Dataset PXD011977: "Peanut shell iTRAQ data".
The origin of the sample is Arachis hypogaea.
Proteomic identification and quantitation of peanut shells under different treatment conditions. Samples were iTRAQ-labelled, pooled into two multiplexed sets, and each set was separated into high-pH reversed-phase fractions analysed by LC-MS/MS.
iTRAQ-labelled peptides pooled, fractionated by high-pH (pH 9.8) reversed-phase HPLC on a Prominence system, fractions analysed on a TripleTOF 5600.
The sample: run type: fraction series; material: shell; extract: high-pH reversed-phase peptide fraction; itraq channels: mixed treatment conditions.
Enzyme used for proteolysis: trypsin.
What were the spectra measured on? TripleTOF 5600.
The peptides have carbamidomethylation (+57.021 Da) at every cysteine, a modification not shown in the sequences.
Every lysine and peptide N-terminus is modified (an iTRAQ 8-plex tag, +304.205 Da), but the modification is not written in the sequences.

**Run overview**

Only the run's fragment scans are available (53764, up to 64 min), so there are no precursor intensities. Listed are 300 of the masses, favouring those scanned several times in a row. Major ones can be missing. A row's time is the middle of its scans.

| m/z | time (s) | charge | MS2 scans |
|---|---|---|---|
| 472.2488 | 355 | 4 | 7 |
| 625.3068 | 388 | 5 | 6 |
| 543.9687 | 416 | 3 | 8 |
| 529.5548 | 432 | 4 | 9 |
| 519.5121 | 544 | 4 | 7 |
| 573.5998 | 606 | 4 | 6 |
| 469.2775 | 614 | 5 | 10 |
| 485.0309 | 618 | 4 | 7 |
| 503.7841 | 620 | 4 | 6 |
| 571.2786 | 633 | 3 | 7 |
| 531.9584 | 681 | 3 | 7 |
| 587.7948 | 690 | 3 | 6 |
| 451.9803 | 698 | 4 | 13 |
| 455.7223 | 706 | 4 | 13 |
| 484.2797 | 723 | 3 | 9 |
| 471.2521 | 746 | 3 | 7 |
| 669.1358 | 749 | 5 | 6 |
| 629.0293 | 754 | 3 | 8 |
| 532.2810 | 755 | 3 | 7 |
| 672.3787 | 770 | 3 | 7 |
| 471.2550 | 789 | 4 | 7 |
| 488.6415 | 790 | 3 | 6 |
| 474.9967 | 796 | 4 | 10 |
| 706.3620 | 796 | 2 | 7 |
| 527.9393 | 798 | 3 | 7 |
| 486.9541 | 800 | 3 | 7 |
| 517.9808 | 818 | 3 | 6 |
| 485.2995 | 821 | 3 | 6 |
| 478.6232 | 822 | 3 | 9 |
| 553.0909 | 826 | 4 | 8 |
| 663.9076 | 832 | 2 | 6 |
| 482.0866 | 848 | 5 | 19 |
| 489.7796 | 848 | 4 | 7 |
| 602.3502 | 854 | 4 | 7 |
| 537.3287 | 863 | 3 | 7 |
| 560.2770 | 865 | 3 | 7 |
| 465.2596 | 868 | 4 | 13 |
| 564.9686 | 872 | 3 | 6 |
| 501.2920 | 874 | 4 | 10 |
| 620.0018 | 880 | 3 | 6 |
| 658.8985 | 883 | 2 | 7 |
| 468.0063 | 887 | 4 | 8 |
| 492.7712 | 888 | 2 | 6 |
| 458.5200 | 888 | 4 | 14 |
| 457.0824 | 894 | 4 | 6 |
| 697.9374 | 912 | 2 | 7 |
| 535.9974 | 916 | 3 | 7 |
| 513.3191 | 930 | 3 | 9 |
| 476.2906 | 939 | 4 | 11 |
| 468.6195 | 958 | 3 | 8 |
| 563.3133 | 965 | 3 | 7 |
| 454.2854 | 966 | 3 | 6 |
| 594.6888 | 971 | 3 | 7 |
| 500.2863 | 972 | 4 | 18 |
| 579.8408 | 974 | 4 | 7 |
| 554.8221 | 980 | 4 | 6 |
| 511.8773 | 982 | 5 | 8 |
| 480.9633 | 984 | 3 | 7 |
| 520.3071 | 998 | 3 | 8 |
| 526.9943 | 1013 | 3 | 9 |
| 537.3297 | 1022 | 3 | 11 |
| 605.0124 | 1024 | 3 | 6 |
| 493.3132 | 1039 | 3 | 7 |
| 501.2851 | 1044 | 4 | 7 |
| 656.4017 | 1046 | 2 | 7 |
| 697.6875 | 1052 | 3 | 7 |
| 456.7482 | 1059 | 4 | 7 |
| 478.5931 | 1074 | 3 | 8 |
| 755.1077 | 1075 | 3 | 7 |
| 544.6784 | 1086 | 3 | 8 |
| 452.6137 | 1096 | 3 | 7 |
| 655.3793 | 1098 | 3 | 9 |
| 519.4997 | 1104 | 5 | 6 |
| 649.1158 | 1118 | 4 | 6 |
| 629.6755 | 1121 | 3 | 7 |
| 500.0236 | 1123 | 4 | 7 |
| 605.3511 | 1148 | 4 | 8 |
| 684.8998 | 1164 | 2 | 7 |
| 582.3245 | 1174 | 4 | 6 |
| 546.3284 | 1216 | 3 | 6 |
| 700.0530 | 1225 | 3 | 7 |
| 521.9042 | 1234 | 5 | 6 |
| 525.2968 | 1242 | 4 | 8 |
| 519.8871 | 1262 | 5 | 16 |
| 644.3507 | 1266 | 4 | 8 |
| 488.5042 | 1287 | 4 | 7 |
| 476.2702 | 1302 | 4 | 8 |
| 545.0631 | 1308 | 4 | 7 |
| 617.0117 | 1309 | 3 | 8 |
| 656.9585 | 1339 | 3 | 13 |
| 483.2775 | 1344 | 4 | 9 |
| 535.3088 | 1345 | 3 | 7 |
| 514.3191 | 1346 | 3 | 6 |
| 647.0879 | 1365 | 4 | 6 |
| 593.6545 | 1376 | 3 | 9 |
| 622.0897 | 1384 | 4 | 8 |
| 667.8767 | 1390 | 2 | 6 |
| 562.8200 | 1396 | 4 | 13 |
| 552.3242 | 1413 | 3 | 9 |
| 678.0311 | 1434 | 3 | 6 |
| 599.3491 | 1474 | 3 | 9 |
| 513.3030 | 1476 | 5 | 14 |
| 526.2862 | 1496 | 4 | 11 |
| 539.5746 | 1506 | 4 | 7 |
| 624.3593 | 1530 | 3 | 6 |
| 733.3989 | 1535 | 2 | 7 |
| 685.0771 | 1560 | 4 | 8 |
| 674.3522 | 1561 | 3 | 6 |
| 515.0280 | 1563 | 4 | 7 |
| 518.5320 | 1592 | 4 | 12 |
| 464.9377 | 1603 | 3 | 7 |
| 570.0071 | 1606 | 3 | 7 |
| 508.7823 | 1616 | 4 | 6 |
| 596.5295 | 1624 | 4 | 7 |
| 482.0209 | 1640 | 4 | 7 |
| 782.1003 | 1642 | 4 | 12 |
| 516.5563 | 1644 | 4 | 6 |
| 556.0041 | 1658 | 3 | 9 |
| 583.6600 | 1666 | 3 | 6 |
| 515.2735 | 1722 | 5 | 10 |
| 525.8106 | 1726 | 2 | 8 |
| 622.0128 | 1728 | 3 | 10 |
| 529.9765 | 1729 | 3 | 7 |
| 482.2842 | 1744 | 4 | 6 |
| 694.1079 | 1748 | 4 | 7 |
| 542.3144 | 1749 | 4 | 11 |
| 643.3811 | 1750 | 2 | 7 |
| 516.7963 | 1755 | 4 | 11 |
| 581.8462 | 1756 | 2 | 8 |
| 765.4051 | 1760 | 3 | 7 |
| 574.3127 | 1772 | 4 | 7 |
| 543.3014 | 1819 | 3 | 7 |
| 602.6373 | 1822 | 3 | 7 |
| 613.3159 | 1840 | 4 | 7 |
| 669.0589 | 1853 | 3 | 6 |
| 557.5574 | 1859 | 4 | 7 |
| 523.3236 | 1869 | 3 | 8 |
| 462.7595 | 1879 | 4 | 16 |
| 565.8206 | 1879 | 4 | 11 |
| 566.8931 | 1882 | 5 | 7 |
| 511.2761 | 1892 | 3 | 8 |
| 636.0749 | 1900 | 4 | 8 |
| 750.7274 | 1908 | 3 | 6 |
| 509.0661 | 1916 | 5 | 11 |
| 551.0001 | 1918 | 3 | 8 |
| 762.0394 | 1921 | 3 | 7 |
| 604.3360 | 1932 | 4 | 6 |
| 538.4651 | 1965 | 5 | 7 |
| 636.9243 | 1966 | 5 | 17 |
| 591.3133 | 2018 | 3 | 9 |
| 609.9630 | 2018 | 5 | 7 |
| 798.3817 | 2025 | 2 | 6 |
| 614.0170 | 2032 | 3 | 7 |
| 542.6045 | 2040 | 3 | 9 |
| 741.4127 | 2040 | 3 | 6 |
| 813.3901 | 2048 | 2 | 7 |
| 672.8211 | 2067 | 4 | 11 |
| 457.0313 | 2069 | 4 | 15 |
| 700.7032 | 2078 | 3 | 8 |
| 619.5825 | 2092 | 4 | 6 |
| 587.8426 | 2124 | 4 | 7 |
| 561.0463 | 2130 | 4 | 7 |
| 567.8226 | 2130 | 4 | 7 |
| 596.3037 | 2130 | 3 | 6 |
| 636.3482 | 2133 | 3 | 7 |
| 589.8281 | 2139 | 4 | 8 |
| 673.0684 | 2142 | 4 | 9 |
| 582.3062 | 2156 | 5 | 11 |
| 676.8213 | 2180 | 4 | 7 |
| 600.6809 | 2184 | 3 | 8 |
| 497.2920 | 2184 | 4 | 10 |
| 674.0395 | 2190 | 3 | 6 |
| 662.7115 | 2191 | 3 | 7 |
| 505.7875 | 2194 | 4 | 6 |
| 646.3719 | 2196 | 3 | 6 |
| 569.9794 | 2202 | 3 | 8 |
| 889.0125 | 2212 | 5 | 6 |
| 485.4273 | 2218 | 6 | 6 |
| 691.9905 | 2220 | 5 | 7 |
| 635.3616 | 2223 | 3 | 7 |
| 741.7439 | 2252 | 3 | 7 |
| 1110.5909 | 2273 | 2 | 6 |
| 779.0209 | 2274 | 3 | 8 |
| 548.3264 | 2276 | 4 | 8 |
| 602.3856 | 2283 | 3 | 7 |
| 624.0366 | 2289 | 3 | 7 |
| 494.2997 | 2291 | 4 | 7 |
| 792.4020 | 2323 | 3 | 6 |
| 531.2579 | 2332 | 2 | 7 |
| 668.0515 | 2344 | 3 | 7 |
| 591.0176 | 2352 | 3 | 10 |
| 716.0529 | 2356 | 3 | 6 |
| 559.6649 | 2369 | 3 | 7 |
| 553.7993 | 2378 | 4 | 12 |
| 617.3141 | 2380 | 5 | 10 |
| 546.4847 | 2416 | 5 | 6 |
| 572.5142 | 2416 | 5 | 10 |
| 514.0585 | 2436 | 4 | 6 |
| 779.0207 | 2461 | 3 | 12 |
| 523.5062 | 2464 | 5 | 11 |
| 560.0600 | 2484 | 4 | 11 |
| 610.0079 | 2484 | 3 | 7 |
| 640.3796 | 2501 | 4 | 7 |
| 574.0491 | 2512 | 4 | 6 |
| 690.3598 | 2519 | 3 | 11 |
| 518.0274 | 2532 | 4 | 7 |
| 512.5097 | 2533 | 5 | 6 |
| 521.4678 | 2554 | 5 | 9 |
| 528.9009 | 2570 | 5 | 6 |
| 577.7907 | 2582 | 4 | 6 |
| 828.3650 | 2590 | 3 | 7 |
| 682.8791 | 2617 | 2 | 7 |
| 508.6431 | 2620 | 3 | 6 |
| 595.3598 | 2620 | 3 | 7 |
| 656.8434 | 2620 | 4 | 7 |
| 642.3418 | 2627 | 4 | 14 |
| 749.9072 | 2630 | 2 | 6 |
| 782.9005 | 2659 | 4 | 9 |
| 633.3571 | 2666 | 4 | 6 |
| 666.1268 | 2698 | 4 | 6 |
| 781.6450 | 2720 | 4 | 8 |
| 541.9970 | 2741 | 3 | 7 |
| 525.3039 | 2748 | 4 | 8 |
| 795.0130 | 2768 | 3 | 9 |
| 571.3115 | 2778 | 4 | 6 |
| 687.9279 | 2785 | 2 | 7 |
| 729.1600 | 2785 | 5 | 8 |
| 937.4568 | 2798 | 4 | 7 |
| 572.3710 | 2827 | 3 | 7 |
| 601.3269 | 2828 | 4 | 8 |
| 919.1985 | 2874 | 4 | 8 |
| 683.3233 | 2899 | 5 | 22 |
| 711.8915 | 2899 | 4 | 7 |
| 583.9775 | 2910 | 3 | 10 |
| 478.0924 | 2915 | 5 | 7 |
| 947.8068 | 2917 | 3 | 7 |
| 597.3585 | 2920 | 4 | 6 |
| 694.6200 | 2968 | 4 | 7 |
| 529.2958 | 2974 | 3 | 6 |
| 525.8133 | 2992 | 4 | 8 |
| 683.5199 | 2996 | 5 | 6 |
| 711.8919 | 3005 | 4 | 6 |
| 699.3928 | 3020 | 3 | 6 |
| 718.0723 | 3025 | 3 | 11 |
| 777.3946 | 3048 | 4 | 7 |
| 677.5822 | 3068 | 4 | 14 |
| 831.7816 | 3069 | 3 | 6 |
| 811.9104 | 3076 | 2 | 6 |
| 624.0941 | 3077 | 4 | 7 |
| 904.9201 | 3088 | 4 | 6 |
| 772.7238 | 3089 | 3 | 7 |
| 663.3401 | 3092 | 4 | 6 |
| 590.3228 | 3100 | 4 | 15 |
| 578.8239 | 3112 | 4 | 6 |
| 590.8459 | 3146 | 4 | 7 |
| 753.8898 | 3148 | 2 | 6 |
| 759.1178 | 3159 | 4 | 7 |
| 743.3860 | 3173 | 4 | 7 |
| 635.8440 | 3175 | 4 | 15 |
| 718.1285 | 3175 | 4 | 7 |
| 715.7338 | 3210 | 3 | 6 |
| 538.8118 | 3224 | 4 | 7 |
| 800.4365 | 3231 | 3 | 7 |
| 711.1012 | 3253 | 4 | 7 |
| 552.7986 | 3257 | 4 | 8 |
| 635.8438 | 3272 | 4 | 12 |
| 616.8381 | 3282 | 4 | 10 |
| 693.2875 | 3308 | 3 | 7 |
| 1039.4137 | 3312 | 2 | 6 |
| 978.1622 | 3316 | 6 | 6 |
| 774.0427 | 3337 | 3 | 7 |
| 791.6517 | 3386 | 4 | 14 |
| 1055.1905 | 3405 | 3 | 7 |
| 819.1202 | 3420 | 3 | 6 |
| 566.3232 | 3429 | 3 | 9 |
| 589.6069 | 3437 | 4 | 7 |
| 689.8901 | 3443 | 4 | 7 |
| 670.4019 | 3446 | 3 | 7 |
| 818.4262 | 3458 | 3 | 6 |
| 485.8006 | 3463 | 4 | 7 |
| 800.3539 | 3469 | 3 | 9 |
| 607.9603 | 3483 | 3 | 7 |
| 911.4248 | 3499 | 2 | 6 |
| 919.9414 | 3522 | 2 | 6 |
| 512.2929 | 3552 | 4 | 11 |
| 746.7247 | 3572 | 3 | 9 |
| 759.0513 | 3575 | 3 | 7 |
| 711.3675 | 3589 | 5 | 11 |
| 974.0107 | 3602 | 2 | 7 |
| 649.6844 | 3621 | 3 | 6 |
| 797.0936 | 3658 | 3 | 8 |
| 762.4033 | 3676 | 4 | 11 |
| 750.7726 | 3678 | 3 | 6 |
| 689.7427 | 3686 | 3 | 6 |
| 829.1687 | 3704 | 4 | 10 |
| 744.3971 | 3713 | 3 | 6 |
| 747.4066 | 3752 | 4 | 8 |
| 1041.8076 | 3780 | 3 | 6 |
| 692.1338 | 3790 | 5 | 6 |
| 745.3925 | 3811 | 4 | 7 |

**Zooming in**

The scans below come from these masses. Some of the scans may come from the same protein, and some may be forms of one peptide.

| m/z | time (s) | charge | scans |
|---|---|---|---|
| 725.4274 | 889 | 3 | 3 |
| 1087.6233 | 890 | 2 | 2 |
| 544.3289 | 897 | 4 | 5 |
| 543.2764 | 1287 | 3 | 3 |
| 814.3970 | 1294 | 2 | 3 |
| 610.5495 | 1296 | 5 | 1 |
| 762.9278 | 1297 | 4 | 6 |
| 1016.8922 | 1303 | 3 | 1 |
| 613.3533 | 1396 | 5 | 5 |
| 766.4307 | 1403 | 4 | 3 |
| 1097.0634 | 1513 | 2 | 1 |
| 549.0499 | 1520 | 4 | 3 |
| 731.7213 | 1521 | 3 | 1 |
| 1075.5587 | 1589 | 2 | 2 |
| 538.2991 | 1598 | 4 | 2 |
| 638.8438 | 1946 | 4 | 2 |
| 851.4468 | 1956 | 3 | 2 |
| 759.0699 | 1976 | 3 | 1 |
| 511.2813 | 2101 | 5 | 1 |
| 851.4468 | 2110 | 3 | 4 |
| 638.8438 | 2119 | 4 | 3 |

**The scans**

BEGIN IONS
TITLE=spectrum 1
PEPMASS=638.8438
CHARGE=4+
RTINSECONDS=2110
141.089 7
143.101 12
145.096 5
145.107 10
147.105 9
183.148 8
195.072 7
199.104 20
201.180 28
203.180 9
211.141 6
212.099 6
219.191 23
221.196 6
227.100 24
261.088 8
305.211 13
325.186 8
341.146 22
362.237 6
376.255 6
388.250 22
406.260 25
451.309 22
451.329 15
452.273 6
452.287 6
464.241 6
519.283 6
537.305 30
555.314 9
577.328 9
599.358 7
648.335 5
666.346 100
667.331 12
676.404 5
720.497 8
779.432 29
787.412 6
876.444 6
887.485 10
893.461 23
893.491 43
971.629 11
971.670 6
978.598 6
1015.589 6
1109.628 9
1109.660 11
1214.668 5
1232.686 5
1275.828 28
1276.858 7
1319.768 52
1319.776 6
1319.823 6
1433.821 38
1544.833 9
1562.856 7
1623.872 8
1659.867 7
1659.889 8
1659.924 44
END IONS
Ions assigned:
720.497 → y3
978.598 → y5
1109.628 → y6
555.314 → y6 2+
1319.768 → y8
1433.821 → y9
1562.856 → y10
1659.889 → y11
887.485 → y12 2+
406.260 → b1
537.305 → b2
666.346 → b3
779.432 → b4
893.461 → b5
1544.833 → y10-H2O
519.283 → b2-H2O
648.335 → b3-H2O
876.444 → b5-NH3
325.186 → int. INP
341.146 → int. NPE
305.211 → cleaved tag
Ranked matches:
1) TMEINPENPIMEELRK [0.99]
From: Histidine kinase/HSP90-like ATPase domain-containing protein (Ahy_B01g052015, A0A445AND8)

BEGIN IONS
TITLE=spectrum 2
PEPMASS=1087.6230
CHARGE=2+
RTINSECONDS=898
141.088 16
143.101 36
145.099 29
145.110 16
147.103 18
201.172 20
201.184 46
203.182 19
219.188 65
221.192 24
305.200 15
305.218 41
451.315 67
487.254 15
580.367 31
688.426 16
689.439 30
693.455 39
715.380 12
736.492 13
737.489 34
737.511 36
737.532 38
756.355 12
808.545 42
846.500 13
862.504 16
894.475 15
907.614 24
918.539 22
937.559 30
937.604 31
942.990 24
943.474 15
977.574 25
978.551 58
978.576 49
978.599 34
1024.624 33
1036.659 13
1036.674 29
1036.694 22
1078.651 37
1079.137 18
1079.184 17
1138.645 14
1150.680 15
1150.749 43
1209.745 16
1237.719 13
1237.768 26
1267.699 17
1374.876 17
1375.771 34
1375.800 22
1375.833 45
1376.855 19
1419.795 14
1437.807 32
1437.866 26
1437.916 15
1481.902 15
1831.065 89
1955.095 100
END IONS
Ions assigned:
451.315 → y1
580.367 → y2
693.455 → y3
937.559 → y5
1138.645 → y7
1267.699 → y8
1437.807 → y10
737.511 → b1
808.545 → b2
907.614 → b3
1036.659 → b4
1237.719 → b6
862.504 → b10 2+
1419.795 → y10-H2O
1209.745 → a6
1078.651 → precursor-H2O 2+
1079.137 → precursor-NH3 2+
487.254 → int. PFLE
Ranked matches:
1) KAVENSPFLEK [0.99]
From: Histidine kinase/HSP90-like ATPase domain-containing protein (Ahy_B01g052015, A0A445AND8)

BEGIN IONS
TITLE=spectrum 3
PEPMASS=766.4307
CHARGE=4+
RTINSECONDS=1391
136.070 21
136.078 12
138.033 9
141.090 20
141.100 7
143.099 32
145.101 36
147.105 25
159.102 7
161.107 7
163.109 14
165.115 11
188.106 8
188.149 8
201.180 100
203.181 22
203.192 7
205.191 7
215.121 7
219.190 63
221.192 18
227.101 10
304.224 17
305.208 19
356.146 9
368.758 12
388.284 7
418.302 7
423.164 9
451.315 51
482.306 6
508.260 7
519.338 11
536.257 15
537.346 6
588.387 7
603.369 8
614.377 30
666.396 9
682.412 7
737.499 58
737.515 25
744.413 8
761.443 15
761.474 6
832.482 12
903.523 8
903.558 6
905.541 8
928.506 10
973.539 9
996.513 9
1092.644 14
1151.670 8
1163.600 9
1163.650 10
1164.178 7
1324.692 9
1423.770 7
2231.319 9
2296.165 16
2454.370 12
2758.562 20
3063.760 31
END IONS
Ions assigned:
451.315 → y1
614.377 → y2
761.443 → y3
832.482 → y4
903.523 → y5
1324.692 → y8
737.515 → b1
482.306 → b3 2+
1092.644 → b4
603.369 → b5 2+
666.396 → b9 3+
744.413 → b11 3+
1151.670 → b12 2+
356.146 → int. PEE
136.078 → immonium Y
Ranked matches:
1) KPEEITKEEYAAFYK [0.99]
From: a variant or close relative of Histidine kinase/HSP90-like ATPase domain-containing protein (Ahy_B01g052015, A0A445AND8)

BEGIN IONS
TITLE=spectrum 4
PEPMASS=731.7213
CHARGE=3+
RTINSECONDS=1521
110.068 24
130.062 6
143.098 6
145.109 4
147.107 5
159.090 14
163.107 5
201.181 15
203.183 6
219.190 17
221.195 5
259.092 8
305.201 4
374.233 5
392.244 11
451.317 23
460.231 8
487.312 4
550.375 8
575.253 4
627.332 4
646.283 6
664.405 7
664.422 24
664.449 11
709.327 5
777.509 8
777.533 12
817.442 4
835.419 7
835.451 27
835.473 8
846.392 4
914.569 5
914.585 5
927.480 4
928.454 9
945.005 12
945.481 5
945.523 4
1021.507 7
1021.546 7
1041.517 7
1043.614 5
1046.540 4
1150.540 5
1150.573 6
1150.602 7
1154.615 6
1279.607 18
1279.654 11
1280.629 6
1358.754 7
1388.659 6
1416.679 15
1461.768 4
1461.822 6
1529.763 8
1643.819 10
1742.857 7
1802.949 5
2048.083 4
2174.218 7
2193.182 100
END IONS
Ions assigned:
451.317 → y1
664.422 → y3
777.509 → y4
914.569 → y5
1043.614 → y6
1358.754 → y8
392.244 → b1
835.451 → b5
1021.507 → b6
1150.573 → b7
1279.607 → b8
1416.679 → b9
1529.763 → b10
1643.819 → b11
1742.857 → b12
487.312 → b2-H2O
817.442 → b5-H2O
2193.182 → precursor
159.090 → immonium W
Ranked matches:
1) SLTNDWEEHLNVK [0.99]
From: a variant or close relative of Histidine kinase/HSP90-like ATPase domain-containing protein (Ahy_B01g052015, A0A445AND8)

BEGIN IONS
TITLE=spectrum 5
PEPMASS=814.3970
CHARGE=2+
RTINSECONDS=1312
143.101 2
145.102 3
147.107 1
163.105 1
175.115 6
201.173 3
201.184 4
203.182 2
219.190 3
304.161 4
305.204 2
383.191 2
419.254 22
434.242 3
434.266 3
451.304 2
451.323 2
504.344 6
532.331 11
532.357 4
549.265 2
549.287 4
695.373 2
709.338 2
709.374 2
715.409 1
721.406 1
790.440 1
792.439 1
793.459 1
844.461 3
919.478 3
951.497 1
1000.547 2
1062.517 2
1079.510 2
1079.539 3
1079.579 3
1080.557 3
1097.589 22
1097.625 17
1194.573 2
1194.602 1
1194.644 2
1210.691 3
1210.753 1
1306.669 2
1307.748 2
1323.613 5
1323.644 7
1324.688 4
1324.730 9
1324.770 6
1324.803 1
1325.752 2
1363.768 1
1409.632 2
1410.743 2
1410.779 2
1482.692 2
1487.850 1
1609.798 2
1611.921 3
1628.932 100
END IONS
Ions assigned:
304.161 → y2
709.338 → y5
951.497 → y7
1079.539 → y8
1194.573 → y9
434.266 → b1
549.287 → b2
790.440 → b4
919.478 → b5
1324.688 → b8
1062.517 → y8-NH3
1306.669 → b8-H2O
Ranked matches:
1) EDQLEYLEER [0.90]
From: Histidine kinase/HSP90-like ATPase domain-containing protein (Ahy_B01g052015, A0A445AND8)

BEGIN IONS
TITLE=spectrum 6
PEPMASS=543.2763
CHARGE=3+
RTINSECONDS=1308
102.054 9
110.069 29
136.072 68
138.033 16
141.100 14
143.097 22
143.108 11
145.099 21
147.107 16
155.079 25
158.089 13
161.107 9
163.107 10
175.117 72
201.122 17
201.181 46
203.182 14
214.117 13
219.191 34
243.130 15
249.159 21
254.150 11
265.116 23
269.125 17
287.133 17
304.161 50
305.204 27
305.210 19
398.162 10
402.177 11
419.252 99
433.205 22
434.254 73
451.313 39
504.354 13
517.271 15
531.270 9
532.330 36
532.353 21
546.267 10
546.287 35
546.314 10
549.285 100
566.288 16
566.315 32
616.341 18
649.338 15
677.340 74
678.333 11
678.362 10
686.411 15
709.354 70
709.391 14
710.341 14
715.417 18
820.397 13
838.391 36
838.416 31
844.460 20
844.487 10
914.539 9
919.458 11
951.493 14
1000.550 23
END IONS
The same neutral mass as scan 5, at another charge and at about the same time. The peaks in common include that scan's b2, b5, y2, y5 and y7.
Ions assigned:
175.117 → y1
304.161 → y2
433.205 → y3
546.287 → y4
709.354 → y5
838.391 → y6
951.493 → y7
434.254 → b1
549.285 → b2
677.340 → b3
919.458 → b5
287.133 → y2-NH3
820.397 → y6-H2O
531.270 → b2-H2O
649.338 → a3
102.054 → immonium E
305.210 → cleaved tag
Ranked matches:
1) EDQLEYLEER [0.99]
From: Histidine kinase/HSP90-like ATPase domain-containing protein (Ahy_B01g052015, A0A445AND8)

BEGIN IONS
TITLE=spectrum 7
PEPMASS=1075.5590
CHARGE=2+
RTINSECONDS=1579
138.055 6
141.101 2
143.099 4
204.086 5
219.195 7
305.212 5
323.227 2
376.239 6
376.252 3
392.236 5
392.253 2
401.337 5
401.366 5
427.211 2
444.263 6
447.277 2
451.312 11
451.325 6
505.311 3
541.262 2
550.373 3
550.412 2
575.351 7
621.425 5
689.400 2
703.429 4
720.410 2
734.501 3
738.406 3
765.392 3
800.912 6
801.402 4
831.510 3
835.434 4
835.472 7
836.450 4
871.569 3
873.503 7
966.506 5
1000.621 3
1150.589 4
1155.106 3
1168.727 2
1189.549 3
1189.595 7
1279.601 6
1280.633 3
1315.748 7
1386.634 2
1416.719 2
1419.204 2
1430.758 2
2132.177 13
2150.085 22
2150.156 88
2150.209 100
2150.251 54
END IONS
Ions assigned:
451.312 → y1
621.425 → y3
734.501 → y4
871.569 → y5
1000.621 → y6
1315.748 → y8
1430.758 → y9
720.410 → b4
835.434 → b5
1150.589 → b7
1279.601 → b8
765.392 → b10 2+
800.912 → b11 2+
305.212 → cleaved tag
Ranked matches:
1) SLTNDWEEHLAVK [0.90]
From: Histidine kinase/HSP90-like ATPase domain-containing protein (Ahy_B01g052015, A0A445AND8)

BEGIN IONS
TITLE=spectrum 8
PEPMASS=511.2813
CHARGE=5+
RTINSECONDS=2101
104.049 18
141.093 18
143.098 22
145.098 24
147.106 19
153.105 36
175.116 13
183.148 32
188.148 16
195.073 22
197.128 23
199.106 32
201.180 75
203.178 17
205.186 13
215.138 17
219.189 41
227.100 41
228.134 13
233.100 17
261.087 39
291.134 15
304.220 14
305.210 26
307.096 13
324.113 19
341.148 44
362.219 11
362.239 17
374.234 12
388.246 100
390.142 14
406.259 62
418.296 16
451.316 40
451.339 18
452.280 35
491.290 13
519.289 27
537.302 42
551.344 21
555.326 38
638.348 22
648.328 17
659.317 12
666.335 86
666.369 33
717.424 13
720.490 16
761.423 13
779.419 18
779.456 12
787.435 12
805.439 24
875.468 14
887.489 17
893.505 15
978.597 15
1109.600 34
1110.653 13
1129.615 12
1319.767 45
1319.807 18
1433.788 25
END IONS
Same neutral mass as scan 1, in a different charge state and at about the same time. Recurring here: scan 1's b2, b3, b4, y3, y5, y6 2+, y8 and y12 2+.
Ions assigned:
451.316 → y1
720.490 → y3
978.597 → y5
555.326 → y6 2+
1319.767 → y8
1433.788 → y9
887.489 → y12 2+
406.259 → b1
537.302 → b2
666.335 → b3
779.419 → b4
519.289 → b2-H2O
648.328 → b3-H2O
761.423 → b4-H2O
875.468 → b5-H2O
638.348 → a3
305.210 → cleaved tag
Ranked matches:
1) TMEINPENPIMEELRK [0.99]
From: Histidine kinase/HSP90-like ATPase domain-containing protein (Ahy_B01g052015, A0A445AND8)

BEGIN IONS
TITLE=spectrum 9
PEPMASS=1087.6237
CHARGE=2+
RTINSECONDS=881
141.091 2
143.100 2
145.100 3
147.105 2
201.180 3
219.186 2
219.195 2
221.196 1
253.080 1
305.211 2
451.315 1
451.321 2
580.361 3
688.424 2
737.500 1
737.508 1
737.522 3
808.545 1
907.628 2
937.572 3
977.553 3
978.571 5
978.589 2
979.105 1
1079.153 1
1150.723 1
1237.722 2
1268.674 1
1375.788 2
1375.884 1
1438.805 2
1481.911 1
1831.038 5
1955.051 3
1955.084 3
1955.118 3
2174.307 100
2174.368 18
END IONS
Same precursor as scan 2 and at about the same time. Recurring here: that scan's b1, b2, b3, b6, y1, y2 and y5.
Ions assigned:
451.321 → y1
580.361 → y2
937.572 → y5
737.508 → b1
808.545 → b2
907.628 → b3
1150.723 → b5
1237.722 → b6
1079.153 → precursor-NH3 2+
2174.307 → precursor
Ranked matches:
1) KAVENSPFLEK [0.90]
From: Histidine kinase/HSP90-like ATPase domain-containing protein (Ahy_B01g052015, A0A445AND8)

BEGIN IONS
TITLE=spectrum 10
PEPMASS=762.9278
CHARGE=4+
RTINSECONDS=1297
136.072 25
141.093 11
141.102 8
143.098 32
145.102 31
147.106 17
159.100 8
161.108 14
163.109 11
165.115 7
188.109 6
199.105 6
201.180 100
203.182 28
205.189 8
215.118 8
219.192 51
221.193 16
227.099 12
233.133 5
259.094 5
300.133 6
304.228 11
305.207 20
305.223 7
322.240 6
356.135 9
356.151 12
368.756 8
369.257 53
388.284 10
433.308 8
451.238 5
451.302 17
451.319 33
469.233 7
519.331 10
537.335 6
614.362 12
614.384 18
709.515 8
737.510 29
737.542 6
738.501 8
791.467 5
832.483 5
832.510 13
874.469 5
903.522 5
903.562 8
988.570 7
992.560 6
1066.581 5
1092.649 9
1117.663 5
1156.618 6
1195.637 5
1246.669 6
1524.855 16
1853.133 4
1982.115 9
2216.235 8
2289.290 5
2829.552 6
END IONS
Ions assigned:
451.319 → y1
614.384 → y2
832.483 → y4
903.522 → y5
1066.581 → y6
1195.637 → y7
1156.618 → y14 2+
737.510 → b1
369.257 → b1 2+
1092.649 → b4
433.308 → y1-H2O
709.515 → a1
Ranked matches:
1) KPEEISKEEYAAFYK [0.99]
From: Histidine kinase/HSP90-like ATPase domain-containing protein (Ahy_B01g052015, A0A445AND8)

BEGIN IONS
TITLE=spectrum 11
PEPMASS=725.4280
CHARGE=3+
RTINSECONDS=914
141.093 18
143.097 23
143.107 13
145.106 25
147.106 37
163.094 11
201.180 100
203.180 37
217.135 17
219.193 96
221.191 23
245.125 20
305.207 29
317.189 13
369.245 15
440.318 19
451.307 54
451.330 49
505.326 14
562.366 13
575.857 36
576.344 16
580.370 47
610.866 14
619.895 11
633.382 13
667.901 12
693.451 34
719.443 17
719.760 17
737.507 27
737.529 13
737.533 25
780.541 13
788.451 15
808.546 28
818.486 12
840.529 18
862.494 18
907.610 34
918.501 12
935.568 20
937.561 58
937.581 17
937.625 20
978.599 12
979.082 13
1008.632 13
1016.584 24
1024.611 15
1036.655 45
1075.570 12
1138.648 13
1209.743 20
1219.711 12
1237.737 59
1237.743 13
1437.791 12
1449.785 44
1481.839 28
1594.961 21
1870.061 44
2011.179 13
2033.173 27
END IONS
The same neutral mass as scan 9, in a different charge state. The peaks in common include that scan's b1, b2, b3, b6, y2 and y5.
Ions assigned:
580.370 → y2
693.451 → y3
840.529 → y4
937.561 → y5
1024.611 → y6
1138.648 → y7
1437.791 → y10
737.507 → b1
808.546 → b2
907.610 → b3
1036.655 → b4
575.857 → b5 2+
1237.737 → b6
667.901 → b7 2+
1481.839 → b8
1594.961 → b9
862.494 → b10 2+
1219.711 → b6-H2O
610.866 → b6-NH3 2+
780.541 → a2
1209.743 → a6
719.443 → precursor-H2O 3+
719.760 → precursor-NH3 3+
Ranked matches:
1) KAVENSPFLEK [0.99]
From: Histidine kinase/HSP90-like ATPase domain-containing protein (Ahy_B01g052015, A0A445AND8)

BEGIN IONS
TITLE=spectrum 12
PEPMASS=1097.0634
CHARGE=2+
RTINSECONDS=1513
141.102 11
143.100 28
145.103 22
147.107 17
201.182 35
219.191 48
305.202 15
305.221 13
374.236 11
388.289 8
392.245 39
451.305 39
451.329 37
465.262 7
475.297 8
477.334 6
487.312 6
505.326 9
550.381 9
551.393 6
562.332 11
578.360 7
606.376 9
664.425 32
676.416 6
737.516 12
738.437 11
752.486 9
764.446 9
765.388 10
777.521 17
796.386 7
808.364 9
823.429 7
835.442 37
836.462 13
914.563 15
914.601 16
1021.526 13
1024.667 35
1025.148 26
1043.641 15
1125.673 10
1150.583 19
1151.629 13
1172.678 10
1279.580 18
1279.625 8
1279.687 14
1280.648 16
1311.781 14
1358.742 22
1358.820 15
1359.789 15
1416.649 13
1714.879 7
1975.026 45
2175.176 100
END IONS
Same neutral mass as scan 4, in a different charge state and at about the same time. Shared peaks include that scan's b6, b7, b8, b9, y3, y4, y5 and y8.
Ions assigned:
550.381 → y2
664.425 → y3
777.521 → y4
914.563 → y5
1172.678 → y7
1358.742 → y8
392.245 → b1
505.326 → b2
606.376 → b3
835.442 → b5
1021.526 → b6
1150.583 → b7
1279.625 → b8
1416.649 → b9
765.388 → b10 2+
487.312 → b2-H2O
477.334 → a2
Ranked matches:
1) SLTNDWEEHLNVK [0.99]
From: a variant or close relative of Histidine kinase/HSP90-like ATPase domain-containing protein (Ahy_B01g052015, A0A445AND8)

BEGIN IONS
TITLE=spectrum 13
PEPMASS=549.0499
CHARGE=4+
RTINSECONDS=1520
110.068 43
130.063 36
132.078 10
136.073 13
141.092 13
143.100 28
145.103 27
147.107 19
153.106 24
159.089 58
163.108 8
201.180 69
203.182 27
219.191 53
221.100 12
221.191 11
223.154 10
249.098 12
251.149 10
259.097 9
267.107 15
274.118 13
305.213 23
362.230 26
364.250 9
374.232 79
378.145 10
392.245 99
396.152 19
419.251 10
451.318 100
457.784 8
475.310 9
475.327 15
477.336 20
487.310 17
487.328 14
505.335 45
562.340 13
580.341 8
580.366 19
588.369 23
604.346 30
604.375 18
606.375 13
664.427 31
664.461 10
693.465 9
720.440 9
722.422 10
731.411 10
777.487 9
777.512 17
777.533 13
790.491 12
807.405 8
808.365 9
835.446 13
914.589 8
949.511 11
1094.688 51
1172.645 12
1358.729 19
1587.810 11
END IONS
The same neutral mass as scan 4, in a different charge state and at about the same time. Recurring here: scan 4's b1, b5, y1, y3, y4 and y8.
Ions assigned:
451.318 → y1
664.427 → y3
777.512 → y4
457.784 → y5 2+
1172.645 → y7
1358.729 → y8
1587.810 → y10
392.245 → b1
505.335 → b2
606.375 → b3
835.446 → b5
487.310 → b2-H2O
588.369 → b3-H2O
364.250 → a1
477.336 → a2
396.152 → int. EEH
110.068 → immonium H
305.213 → cleaved tag
Ranked matches:
1) SLTNDWEEHLNVK [0.99]
From: a variant or close relative of Histidine kinase/HSP90-like ATPase domain-containing protein (Ahy_B01g052015, A0A445AND8)

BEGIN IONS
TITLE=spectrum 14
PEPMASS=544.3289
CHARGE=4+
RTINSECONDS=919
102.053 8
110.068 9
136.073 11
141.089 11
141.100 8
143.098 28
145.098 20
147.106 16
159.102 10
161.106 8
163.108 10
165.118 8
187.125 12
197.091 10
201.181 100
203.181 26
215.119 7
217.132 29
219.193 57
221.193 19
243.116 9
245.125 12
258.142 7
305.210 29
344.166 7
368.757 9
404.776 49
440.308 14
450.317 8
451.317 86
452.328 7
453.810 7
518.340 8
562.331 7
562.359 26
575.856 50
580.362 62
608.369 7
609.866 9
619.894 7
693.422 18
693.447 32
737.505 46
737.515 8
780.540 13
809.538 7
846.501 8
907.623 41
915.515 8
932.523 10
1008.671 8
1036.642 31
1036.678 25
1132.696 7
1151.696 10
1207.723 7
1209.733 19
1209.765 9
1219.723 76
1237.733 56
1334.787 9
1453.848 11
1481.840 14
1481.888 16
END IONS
Same neutral mass as scan 11, in a different charge state and at about the same time. The peaks in common include scan 11's b1, b3, b4, b5 2+, b6, b8, y2 and y3.
Ions assigned:
451.317 → y1
580.362 → y2
693.447 → y3
737.515 → b1
404.776 → b2 2+
907.623 → b3
1036.678 → b4
575.856 → b5 2+
1237.733 → b6
1334.787 → b7
1481.840 → b8
562.359 → y2-H2O
1132.696 → b5-H2O
1219.723 → b6-H2O
1008.671 → a4
Ranked matches:
1) KAVENSPFLEK [0.99]
From: Histidine kinase/HSP90-like ATPase domain-containing protein (Ahy_B01g052015, A0A445AND8)

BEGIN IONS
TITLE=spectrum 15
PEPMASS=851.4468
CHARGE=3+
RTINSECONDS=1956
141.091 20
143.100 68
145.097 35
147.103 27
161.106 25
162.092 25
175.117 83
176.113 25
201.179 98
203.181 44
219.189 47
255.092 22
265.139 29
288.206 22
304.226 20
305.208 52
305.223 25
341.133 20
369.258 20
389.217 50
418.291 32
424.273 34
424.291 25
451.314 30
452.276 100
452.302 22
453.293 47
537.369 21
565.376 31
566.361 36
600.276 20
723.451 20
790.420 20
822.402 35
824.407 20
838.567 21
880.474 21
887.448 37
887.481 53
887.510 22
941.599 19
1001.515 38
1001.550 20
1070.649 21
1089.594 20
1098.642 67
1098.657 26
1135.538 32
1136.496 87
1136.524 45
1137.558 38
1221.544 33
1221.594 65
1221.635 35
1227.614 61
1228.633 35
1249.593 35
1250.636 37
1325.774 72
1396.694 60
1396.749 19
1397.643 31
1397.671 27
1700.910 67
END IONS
Ions assigned:
175.117 → y1
288.206 → y2
790.420 → y6
887.481 → y7
1001.515 → y8
1227.614 → y10
369.258 → b1 2+
838.567 → b2
1098.642 → b4
1325.774 → b6
265.139 → y4-NH3 2+
941.599 → a3
600.276 → int. PIMEE
Ranked matches:
1) KTMEINPENPIMEELR [0.99]
From: Histidine kinase/HSP90-like ATPase domain-containing protein (Ahy_B01g052015, A0A445AND8)

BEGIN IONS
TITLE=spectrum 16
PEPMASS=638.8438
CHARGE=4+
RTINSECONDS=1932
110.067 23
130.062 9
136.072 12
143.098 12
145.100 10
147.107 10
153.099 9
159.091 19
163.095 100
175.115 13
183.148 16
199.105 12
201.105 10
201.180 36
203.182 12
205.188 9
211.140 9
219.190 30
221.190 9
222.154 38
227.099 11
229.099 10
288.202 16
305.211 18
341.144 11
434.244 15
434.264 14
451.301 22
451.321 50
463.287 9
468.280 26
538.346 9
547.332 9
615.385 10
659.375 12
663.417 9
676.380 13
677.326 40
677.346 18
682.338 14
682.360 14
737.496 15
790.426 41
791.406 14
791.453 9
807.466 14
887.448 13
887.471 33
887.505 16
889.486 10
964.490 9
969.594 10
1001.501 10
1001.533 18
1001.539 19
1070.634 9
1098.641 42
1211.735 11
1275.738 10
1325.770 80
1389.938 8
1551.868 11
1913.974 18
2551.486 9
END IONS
The same neutral mass as scan 15, at another charge and at about the same time. Recurring here: that scan's b4, b6, y2, y6, y7 and y8.
Ions assigned:
288.202 → y2
677.326 → y5
790.426 → y6
887.471 → y7
1001.501 → y8
969.594 → b3
1098.641 → b4
1211.735 → b5
1325.770 → b6
1551.868 → b8
341.144 → int. NPE
305.211 → cleaved tag
Ranked matches:
1) KTMEINPENPIMEELR [0.99]
From: Histidine kinase/HSP90-like ATPase domain-containing protein (Ahy_B01g052015, A0A445AND8)

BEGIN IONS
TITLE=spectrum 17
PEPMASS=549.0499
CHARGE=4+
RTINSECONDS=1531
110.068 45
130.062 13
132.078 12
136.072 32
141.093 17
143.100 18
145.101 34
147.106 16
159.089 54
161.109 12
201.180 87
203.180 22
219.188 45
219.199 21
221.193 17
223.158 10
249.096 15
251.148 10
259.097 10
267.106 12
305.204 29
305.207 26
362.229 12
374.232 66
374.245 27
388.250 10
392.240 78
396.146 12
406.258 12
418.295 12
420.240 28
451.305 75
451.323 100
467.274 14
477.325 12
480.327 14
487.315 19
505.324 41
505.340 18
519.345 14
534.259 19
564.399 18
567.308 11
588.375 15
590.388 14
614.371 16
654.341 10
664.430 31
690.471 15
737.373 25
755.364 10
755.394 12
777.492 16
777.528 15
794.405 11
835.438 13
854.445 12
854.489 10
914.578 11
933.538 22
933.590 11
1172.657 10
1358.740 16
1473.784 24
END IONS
Same precursor as scan 13 and at about the same time. Shared peaks include that scan's b1, b2, b5, y1, y3, y4, y7 and y8.
Ions assigned:
451.323 → y1
664.430 → y3
777.528 → y4
914.578 → y5
1172.657 → y7
1358.740 → y8
1473.784 → y9
737.373 → y9 2+
794.405 → y10 2+
392.240 → b1
505.324 → b2
835.438 → b5
487.315 → b2-H2O
588.375 → b3-H2O
477.325 → a2
159.089 → immonium W
Ranked matches:
1) SLTNDWEEHLNVK [0.99]
From: a variant or close relative of Histidine kinase/HSP90-like ATPase domain-containing protein (Ahy_B01g052015, A0A445AND8)

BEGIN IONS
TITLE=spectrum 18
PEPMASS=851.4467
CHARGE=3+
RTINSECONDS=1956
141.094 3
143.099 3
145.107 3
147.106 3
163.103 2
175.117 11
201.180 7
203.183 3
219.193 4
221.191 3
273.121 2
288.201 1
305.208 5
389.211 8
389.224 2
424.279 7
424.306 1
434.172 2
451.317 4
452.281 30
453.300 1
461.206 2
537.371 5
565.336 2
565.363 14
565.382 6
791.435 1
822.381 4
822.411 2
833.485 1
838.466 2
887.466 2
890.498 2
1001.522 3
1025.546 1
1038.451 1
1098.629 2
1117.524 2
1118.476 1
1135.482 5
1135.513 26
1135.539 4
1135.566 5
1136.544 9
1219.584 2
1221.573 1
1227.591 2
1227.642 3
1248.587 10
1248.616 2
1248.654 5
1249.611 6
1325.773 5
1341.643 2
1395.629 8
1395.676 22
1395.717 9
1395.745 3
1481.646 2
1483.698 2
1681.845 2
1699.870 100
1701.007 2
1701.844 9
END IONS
The same precursor as scan 15 and at about the same time. Shared peaks include scan 15's b4, b6, y1, y2, y7, y8 and y10.
Ions assigned:
175.117 → y1
288.201 → y2
887.466 → y7
1001.522 → y8
1227.591 → y10
1341.643 → y11
1098.629 → b4
1325.773 → b6
Ranked matches:
1) KTMEINPENPIMEELR [0.90]
From: Histidine kinase/HSP90-like ATPase domain-containing protein (Ahy_B01g052015, A0A445AND8)

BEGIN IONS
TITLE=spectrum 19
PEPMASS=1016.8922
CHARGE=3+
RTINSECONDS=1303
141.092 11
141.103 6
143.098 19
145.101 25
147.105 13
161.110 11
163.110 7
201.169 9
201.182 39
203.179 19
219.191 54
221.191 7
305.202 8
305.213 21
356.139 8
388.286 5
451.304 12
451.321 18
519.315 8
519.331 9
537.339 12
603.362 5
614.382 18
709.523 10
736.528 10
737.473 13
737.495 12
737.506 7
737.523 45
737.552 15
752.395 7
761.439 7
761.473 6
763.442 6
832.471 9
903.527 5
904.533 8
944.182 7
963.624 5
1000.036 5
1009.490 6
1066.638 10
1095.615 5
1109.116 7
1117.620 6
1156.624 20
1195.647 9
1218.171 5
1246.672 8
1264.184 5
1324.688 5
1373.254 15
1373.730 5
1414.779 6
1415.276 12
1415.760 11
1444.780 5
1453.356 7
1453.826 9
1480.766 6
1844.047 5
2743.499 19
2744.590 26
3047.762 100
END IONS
Same neutral mass as scan 10, in a different charge state and at about the same time. Shared peaks include scan 10's b1, y1, y2, y4, y5, y7 and y14 2+.
Ions assigned:
451.321 → y1
614.382 → y2
761.439 → y3
832.471 → y4
903.527 → y5
1195.647 → y7
1324.688 → y8
1156.624 → y14 2+
737.506 → b1
963.624 → b3
603.362 → b5 2+
1109.116 → b11 2+
1218.171 → b13 2+
709.523 → a1
305.213 → cleaved tag
Ranked matches:
1) KPEEISKEEYAAFYK [0.99]
From: Histidine kinase/HSP90-like ATPase domain-containing protein (Ahy_B01g052015, A0A445AND8)

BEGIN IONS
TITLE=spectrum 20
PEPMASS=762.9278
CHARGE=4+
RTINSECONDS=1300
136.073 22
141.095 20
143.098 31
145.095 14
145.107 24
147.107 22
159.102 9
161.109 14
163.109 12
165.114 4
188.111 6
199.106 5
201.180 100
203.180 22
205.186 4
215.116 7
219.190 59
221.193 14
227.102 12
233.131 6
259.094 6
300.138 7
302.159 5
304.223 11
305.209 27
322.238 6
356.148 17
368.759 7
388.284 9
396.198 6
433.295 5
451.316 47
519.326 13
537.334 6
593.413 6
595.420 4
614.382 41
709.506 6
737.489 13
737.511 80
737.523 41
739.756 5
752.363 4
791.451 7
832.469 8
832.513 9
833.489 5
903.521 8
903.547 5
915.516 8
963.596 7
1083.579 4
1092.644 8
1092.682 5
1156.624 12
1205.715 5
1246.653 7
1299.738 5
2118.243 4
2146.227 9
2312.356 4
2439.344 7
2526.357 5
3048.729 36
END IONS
Same precursor as scan 10 and at about the same time. Recurring here: that scan's b1, b4, y1, y2, y5 and y14 2+.
Ions assigned:
451.316 → y1
614.382 → y2
903.521 → y5
1156.624 → y14 2+
737.511 → b1
963.596 → b3
1092.644 → b4
1205.715 → b5
2146.227 → b10
739.756 → b11 3+
1299.738 → b14 2+
709.506 → a1
3048.729 → precursor
136.073 → immonium Y
Ranked matches:
1) KPEEISKEEYAAFYK [0.99]
From: Histidine kinase/HSP90-like ATPase domain-containing protein (Ahy_B01g052015, A0A445AND8)

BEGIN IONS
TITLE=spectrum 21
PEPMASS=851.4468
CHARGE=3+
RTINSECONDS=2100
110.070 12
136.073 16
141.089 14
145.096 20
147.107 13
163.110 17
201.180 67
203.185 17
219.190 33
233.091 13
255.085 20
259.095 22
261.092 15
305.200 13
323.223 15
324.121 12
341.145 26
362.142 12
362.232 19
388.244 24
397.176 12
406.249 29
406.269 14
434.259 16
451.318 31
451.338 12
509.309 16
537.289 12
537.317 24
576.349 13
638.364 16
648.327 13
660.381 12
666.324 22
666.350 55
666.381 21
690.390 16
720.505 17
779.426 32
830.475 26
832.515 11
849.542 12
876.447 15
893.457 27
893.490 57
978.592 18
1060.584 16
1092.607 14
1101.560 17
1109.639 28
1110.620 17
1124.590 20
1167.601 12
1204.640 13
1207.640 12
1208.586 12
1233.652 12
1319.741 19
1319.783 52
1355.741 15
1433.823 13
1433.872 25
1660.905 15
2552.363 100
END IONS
The same neutral mass as scan 1, in a different charge state and at about the same time. Recurring here: scan 1's b3, b4, b5, y3, y5, y6, y8 and y9.
Ions assigned:
451.318 → y1
720.505 → y3
849.542 → y4
978.592 → y5
1109.639 → y6
1319.783 → y8
660.381 → y8 2+
1433.823 → y9
666.350 → b3
779.426 → b4
893.457 → b5
832.515 → y4-NH3
1092.607 → y6-NH3
648.327 → b3-H2O
876.447 → b5-NH3
1101.560 → b7-H2O
509.309 → a2
2552.363 → precursor
341.145 → int. NPE
Ranked matches:
1) TMEINPENPIMEELRK [0.99]
From: Histidine kinase/HSP90-like ATPase domain-containing protein (Ahy_B01g052015, A0A445AND8)

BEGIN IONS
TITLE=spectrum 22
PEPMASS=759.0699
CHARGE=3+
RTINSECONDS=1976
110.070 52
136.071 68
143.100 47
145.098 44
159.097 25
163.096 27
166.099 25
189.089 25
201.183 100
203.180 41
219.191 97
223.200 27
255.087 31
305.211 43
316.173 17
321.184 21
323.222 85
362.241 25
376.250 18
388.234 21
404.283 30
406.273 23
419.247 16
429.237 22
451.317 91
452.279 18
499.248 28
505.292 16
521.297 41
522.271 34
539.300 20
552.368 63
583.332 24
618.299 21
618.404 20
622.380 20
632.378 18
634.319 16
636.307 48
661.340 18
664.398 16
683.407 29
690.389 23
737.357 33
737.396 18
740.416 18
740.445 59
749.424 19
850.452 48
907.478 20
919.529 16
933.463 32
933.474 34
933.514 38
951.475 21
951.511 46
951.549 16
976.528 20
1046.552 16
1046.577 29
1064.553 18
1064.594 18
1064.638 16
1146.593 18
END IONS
Ions assigned:
451.317 → y1
552.368 → y2
683.407 → y3
740.416 → y4
521.297 → b2
636.307 → b3
737.357 → b4
850.452 → b5
951.511 → b6
1064.594 → b7
618.299 → b3-H2O
933.474 → b6-H2O
1046.577 → b7-H2O
429.237 → int. TIVD
305.211 → cleaved tag
Ranked matches:
1) TN(deam)N(deam)TLTIVDSGIGMTK [0.98]
From: Histidine kinase/HSP90-like ATPase domain-containing protein (Ahy_B01g052015, A0A445AND8)

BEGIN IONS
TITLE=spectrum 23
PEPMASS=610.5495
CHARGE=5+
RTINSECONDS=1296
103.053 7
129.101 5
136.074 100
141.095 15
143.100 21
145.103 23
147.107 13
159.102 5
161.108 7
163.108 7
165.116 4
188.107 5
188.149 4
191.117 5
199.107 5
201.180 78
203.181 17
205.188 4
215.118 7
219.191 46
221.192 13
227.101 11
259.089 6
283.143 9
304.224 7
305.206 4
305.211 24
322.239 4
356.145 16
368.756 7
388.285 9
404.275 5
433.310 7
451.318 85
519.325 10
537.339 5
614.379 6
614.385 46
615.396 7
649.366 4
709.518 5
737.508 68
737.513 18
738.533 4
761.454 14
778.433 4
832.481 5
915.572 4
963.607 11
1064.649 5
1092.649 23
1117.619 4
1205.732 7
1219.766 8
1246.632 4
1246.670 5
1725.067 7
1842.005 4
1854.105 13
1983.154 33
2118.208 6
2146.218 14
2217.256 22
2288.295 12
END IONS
The same neutral mass as scan 10, at another charge and at about the same time. The peaks in common include scan 10's b1, b4, y1, y2 and y4.
Ions assigned:
451.318 → y1
614.379 → y2
761.454 → y3
832.481 → y4
737.513 → b1
963.607 → b3
1092.649 → b4
1205.732 → b5
1725.067 → b7
1854.105 → b8
1983.154 → b9
2146.218 → b10
2217.256 → b11
2288.295 → b12
433.310 → y1-H2O
709.518 → a1
1064.649 → a4
2118.208 → a10
356.145 → int. PEE
136.074 → immonium Y
305.211 → cleaved tag
Ranked matches:
1) KPEEISKEEYAAFYK [0.99]
From: Histidine kinase/HSP90-like ATPase domain-containing protein (Ahy_B01g052015, A0A445AND8)

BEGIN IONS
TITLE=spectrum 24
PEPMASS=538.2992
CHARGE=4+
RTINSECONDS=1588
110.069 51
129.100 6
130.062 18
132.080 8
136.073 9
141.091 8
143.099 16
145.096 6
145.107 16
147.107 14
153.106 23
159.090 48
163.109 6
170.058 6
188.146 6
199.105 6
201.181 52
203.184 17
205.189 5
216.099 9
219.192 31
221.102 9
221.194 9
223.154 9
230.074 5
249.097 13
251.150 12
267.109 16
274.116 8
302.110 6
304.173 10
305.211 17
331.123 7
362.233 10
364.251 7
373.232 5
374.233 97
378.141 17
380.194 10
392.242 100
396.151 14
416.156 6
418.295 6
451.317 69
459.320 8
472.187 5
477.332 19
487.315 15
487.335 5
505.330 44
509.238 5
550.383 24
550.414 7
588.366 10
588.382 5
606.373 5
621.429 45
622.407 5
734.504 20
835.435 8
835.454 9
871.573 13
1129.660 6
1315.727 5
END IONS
The same neutral mass as scan 7, at another charge and at about the same time. Recurring here: that scan's y1, y3, y4, y5 and y8.
Ions assigned:
451.317 → y1
550.383 → y2
621.429 → y3
734.504 → y4
871.573 → y5
1129.660 → y7
1315.727 → y8
392.242 → b1
505.330 → b2
606.373 → b3
835.454 → b5
487.315 → b2-H2O
588.366 → b3-H2O
364.251 → a1
477.332 → a2
216.099 → int. TN
223.154 → int. HL-CO
230.074 → int. ND
249.097 → int. EH-H2O
251.150 → int. HL
267.109 → int. EH
331.123 → int. TND
378.141 → int. EEH-H2O
380.194 → int. EHL
396.151 → int. EEH
416.156 → int. NDW
509.238 → int. EEHL
110.069 → immonium H
159.090 → immonium W
305.211 → cleaved tag
Ranked matches:
1) SLTNDWEEHLAVK [0.99]
From: Histidine kinase/HSP90-like ATPase domain-containing protein (Ahy_B01g052015, A0A445AND8)

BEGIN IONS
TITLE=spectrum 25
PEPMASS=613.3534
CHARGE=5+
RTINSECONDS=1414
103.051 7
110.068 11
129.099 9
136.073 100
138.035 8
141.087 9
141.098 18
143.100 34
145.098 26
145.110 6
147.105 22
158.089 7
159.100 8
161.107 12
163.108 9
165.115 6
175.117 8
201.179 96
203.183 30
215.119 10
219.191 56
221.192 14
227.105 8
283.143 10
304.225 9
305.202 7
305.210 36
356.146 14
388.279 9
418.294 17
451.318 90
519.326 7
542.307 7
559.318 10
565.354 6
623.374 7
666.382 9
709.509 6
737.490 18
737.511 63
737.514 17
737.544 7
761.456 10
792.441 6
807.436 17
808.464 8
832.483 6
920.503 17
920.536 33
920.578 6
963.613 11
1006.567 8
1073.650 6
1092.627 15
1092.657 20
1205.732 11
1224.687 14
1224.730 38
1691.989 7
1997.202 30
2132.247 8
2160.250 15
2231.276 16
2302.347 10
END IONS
The same neutral mass as scan 3, at another charge and at about the same time. Recurring here: scan 3's b1, b4, b9 3+, y1, y3 and y4.
Ions assigned:
451.318 → y1
761.456 → y3
832.483 → y4
737.514 → b1
963.613 → b3
1092.657 → b4
1205.732 → b5
623.374 → b8 3+
1997.202 → b9
666.382 → b9 3+
2160.250 → b10
2231.276 → b11
2302.347 → b12
920.503 → y10-H2O 2+
709.509 → a1
2132.247 → a10
356.146 → int. PEE
792.441 → int. TKEE
136.073 → immonium Y
Ranked matches:
1) KPEEITKEEYAAFYK [0.99]
From: a variant or close relative of Histidine kinase/HSP90-like ATPase domain-containing protein (Ahy_B01g052015, A0A445AND8)

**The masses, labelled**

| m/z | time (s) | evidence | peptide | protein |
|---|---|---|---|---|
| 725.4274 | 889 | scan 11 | KAVENSPFLEK | Histidine kinase/HSP90-like ATPase domain-containing protein (A0A445AND8) |
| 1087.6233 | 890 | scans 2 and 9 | KAVENSPFLEK | Histidine kinase/HSP90-like ATPase domain-containing protein (A0A445AND8) |
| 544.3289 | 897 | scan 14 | KAVENSPFLEK | Histidine kinase/HSP90-like ATPase domain-containing protein (A0A445AND8) |
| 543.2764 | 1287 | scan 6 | EDQLEYLEER | Histidine kinase/HSP90-like ATPase domain-containing protein (A0A445AND8) |
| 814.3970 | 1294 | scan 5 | EDQLEYLEER | Histidine kinase/HSP90-like ATPase domain-containing protein (A0A445AND8) |
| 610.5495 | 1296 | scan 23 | KPEEISKEEYAAFYK | Histidine kinase/HSP90-like ATPase domain-containing protein (A0A445AND8) |
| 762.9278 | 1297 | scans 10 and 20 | KPEEISKEEYAAFYK | Histidine kinase/HSP90-like ATPase domain-containing protein (A0A445AND8) |
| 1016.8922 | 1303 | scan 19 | KPEEISKEEYAAFYK | Histidine kinase/HSP90-like ATPase domain-containing protein (A0A445AND8) |
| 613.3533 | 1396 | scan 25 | KPEEITKEEYAAFYK | a variant or close relative of Histidine kinase/HSP90-like ATPase domain-containing protein (A0A445AND8) |
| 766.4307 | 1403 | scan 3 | KPEEITKEEYAAFYK | a variant or close relative of Histidine kinase/HSP90-like ATPase domain-containing protein (A0A445AND8) |
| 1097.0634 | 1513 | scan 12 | SLTNDWEEHLNVK | a variant or close relative of Histidine kinase/HSP90-like ATPase domain-containing protein (A0A445AND8) |
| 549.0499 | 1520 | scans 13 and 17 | SLTNDWEEHLNVK | a variant or close relative of Histidine kinase/HSP90-like ATPase domain-containing protein (A0A445AND8) |
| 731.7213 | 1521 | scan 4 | SLTNDWEEHLNVK | a variant or close relative of Histidine kinase/HSP90-like ATPase domain-containing protein (A0A445AND8) |
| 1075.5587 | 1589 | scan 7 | SLTNDWEEHLAVK | Histidine kinase/HSP90-like ATPase domain-containing protein (A0A445AND8) |
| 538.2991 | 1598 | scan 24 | SLTNDWEEHLAVK | Histidine kinase/HSP90-like ATPase domain-containing protein (A0A445AND8) |
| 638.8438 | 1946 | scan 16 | KTMEINPENPIMEELR | Histidine kinase/HSP90-like ATPase domain-containing protein (A0A445AND8) |
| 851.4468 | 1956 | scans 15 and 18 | KTMEINPENPIMEELR | Histidine kinase/HSP90-like ATPase domain-containing protein (A0A445AND8) |
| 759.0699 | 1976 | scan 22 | TN(deam)N(deam)TLTIVDSGIGMTK | Histidine kinase/HSP90-like ATPase domain-containing protein (A0A445AND8) |
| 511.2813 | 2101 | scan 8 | TMEINPENPIMEELRK | Histidine kinase/HSP90-like ATPase domain-containing protein (A0A445AND8) |
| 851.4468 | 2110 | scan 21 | TMEINPENPIMEELRK | Histidine kinase/HSP90-like ATPase domain-containing protein (A0A445AND8) |
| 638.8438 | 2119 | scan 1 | TMEINPENPIMEELRK | Histidine kinase/HSP90-like ATPase domain-containing protein (A0A445AND8) |

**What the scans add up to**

- Scans 1, 2, 3, 4, 5, 6, 7, 8, 9, 10, 11, 12, 13, 14, 15, 16, 17, 18, 19, 20, 21, 22, 23, 24 and 25: 9 peptides of Histidine kinase/HSP90-like ATPase domain-containing protein (Ahy_B01g052015, A0A445AND8) or of its close relatives.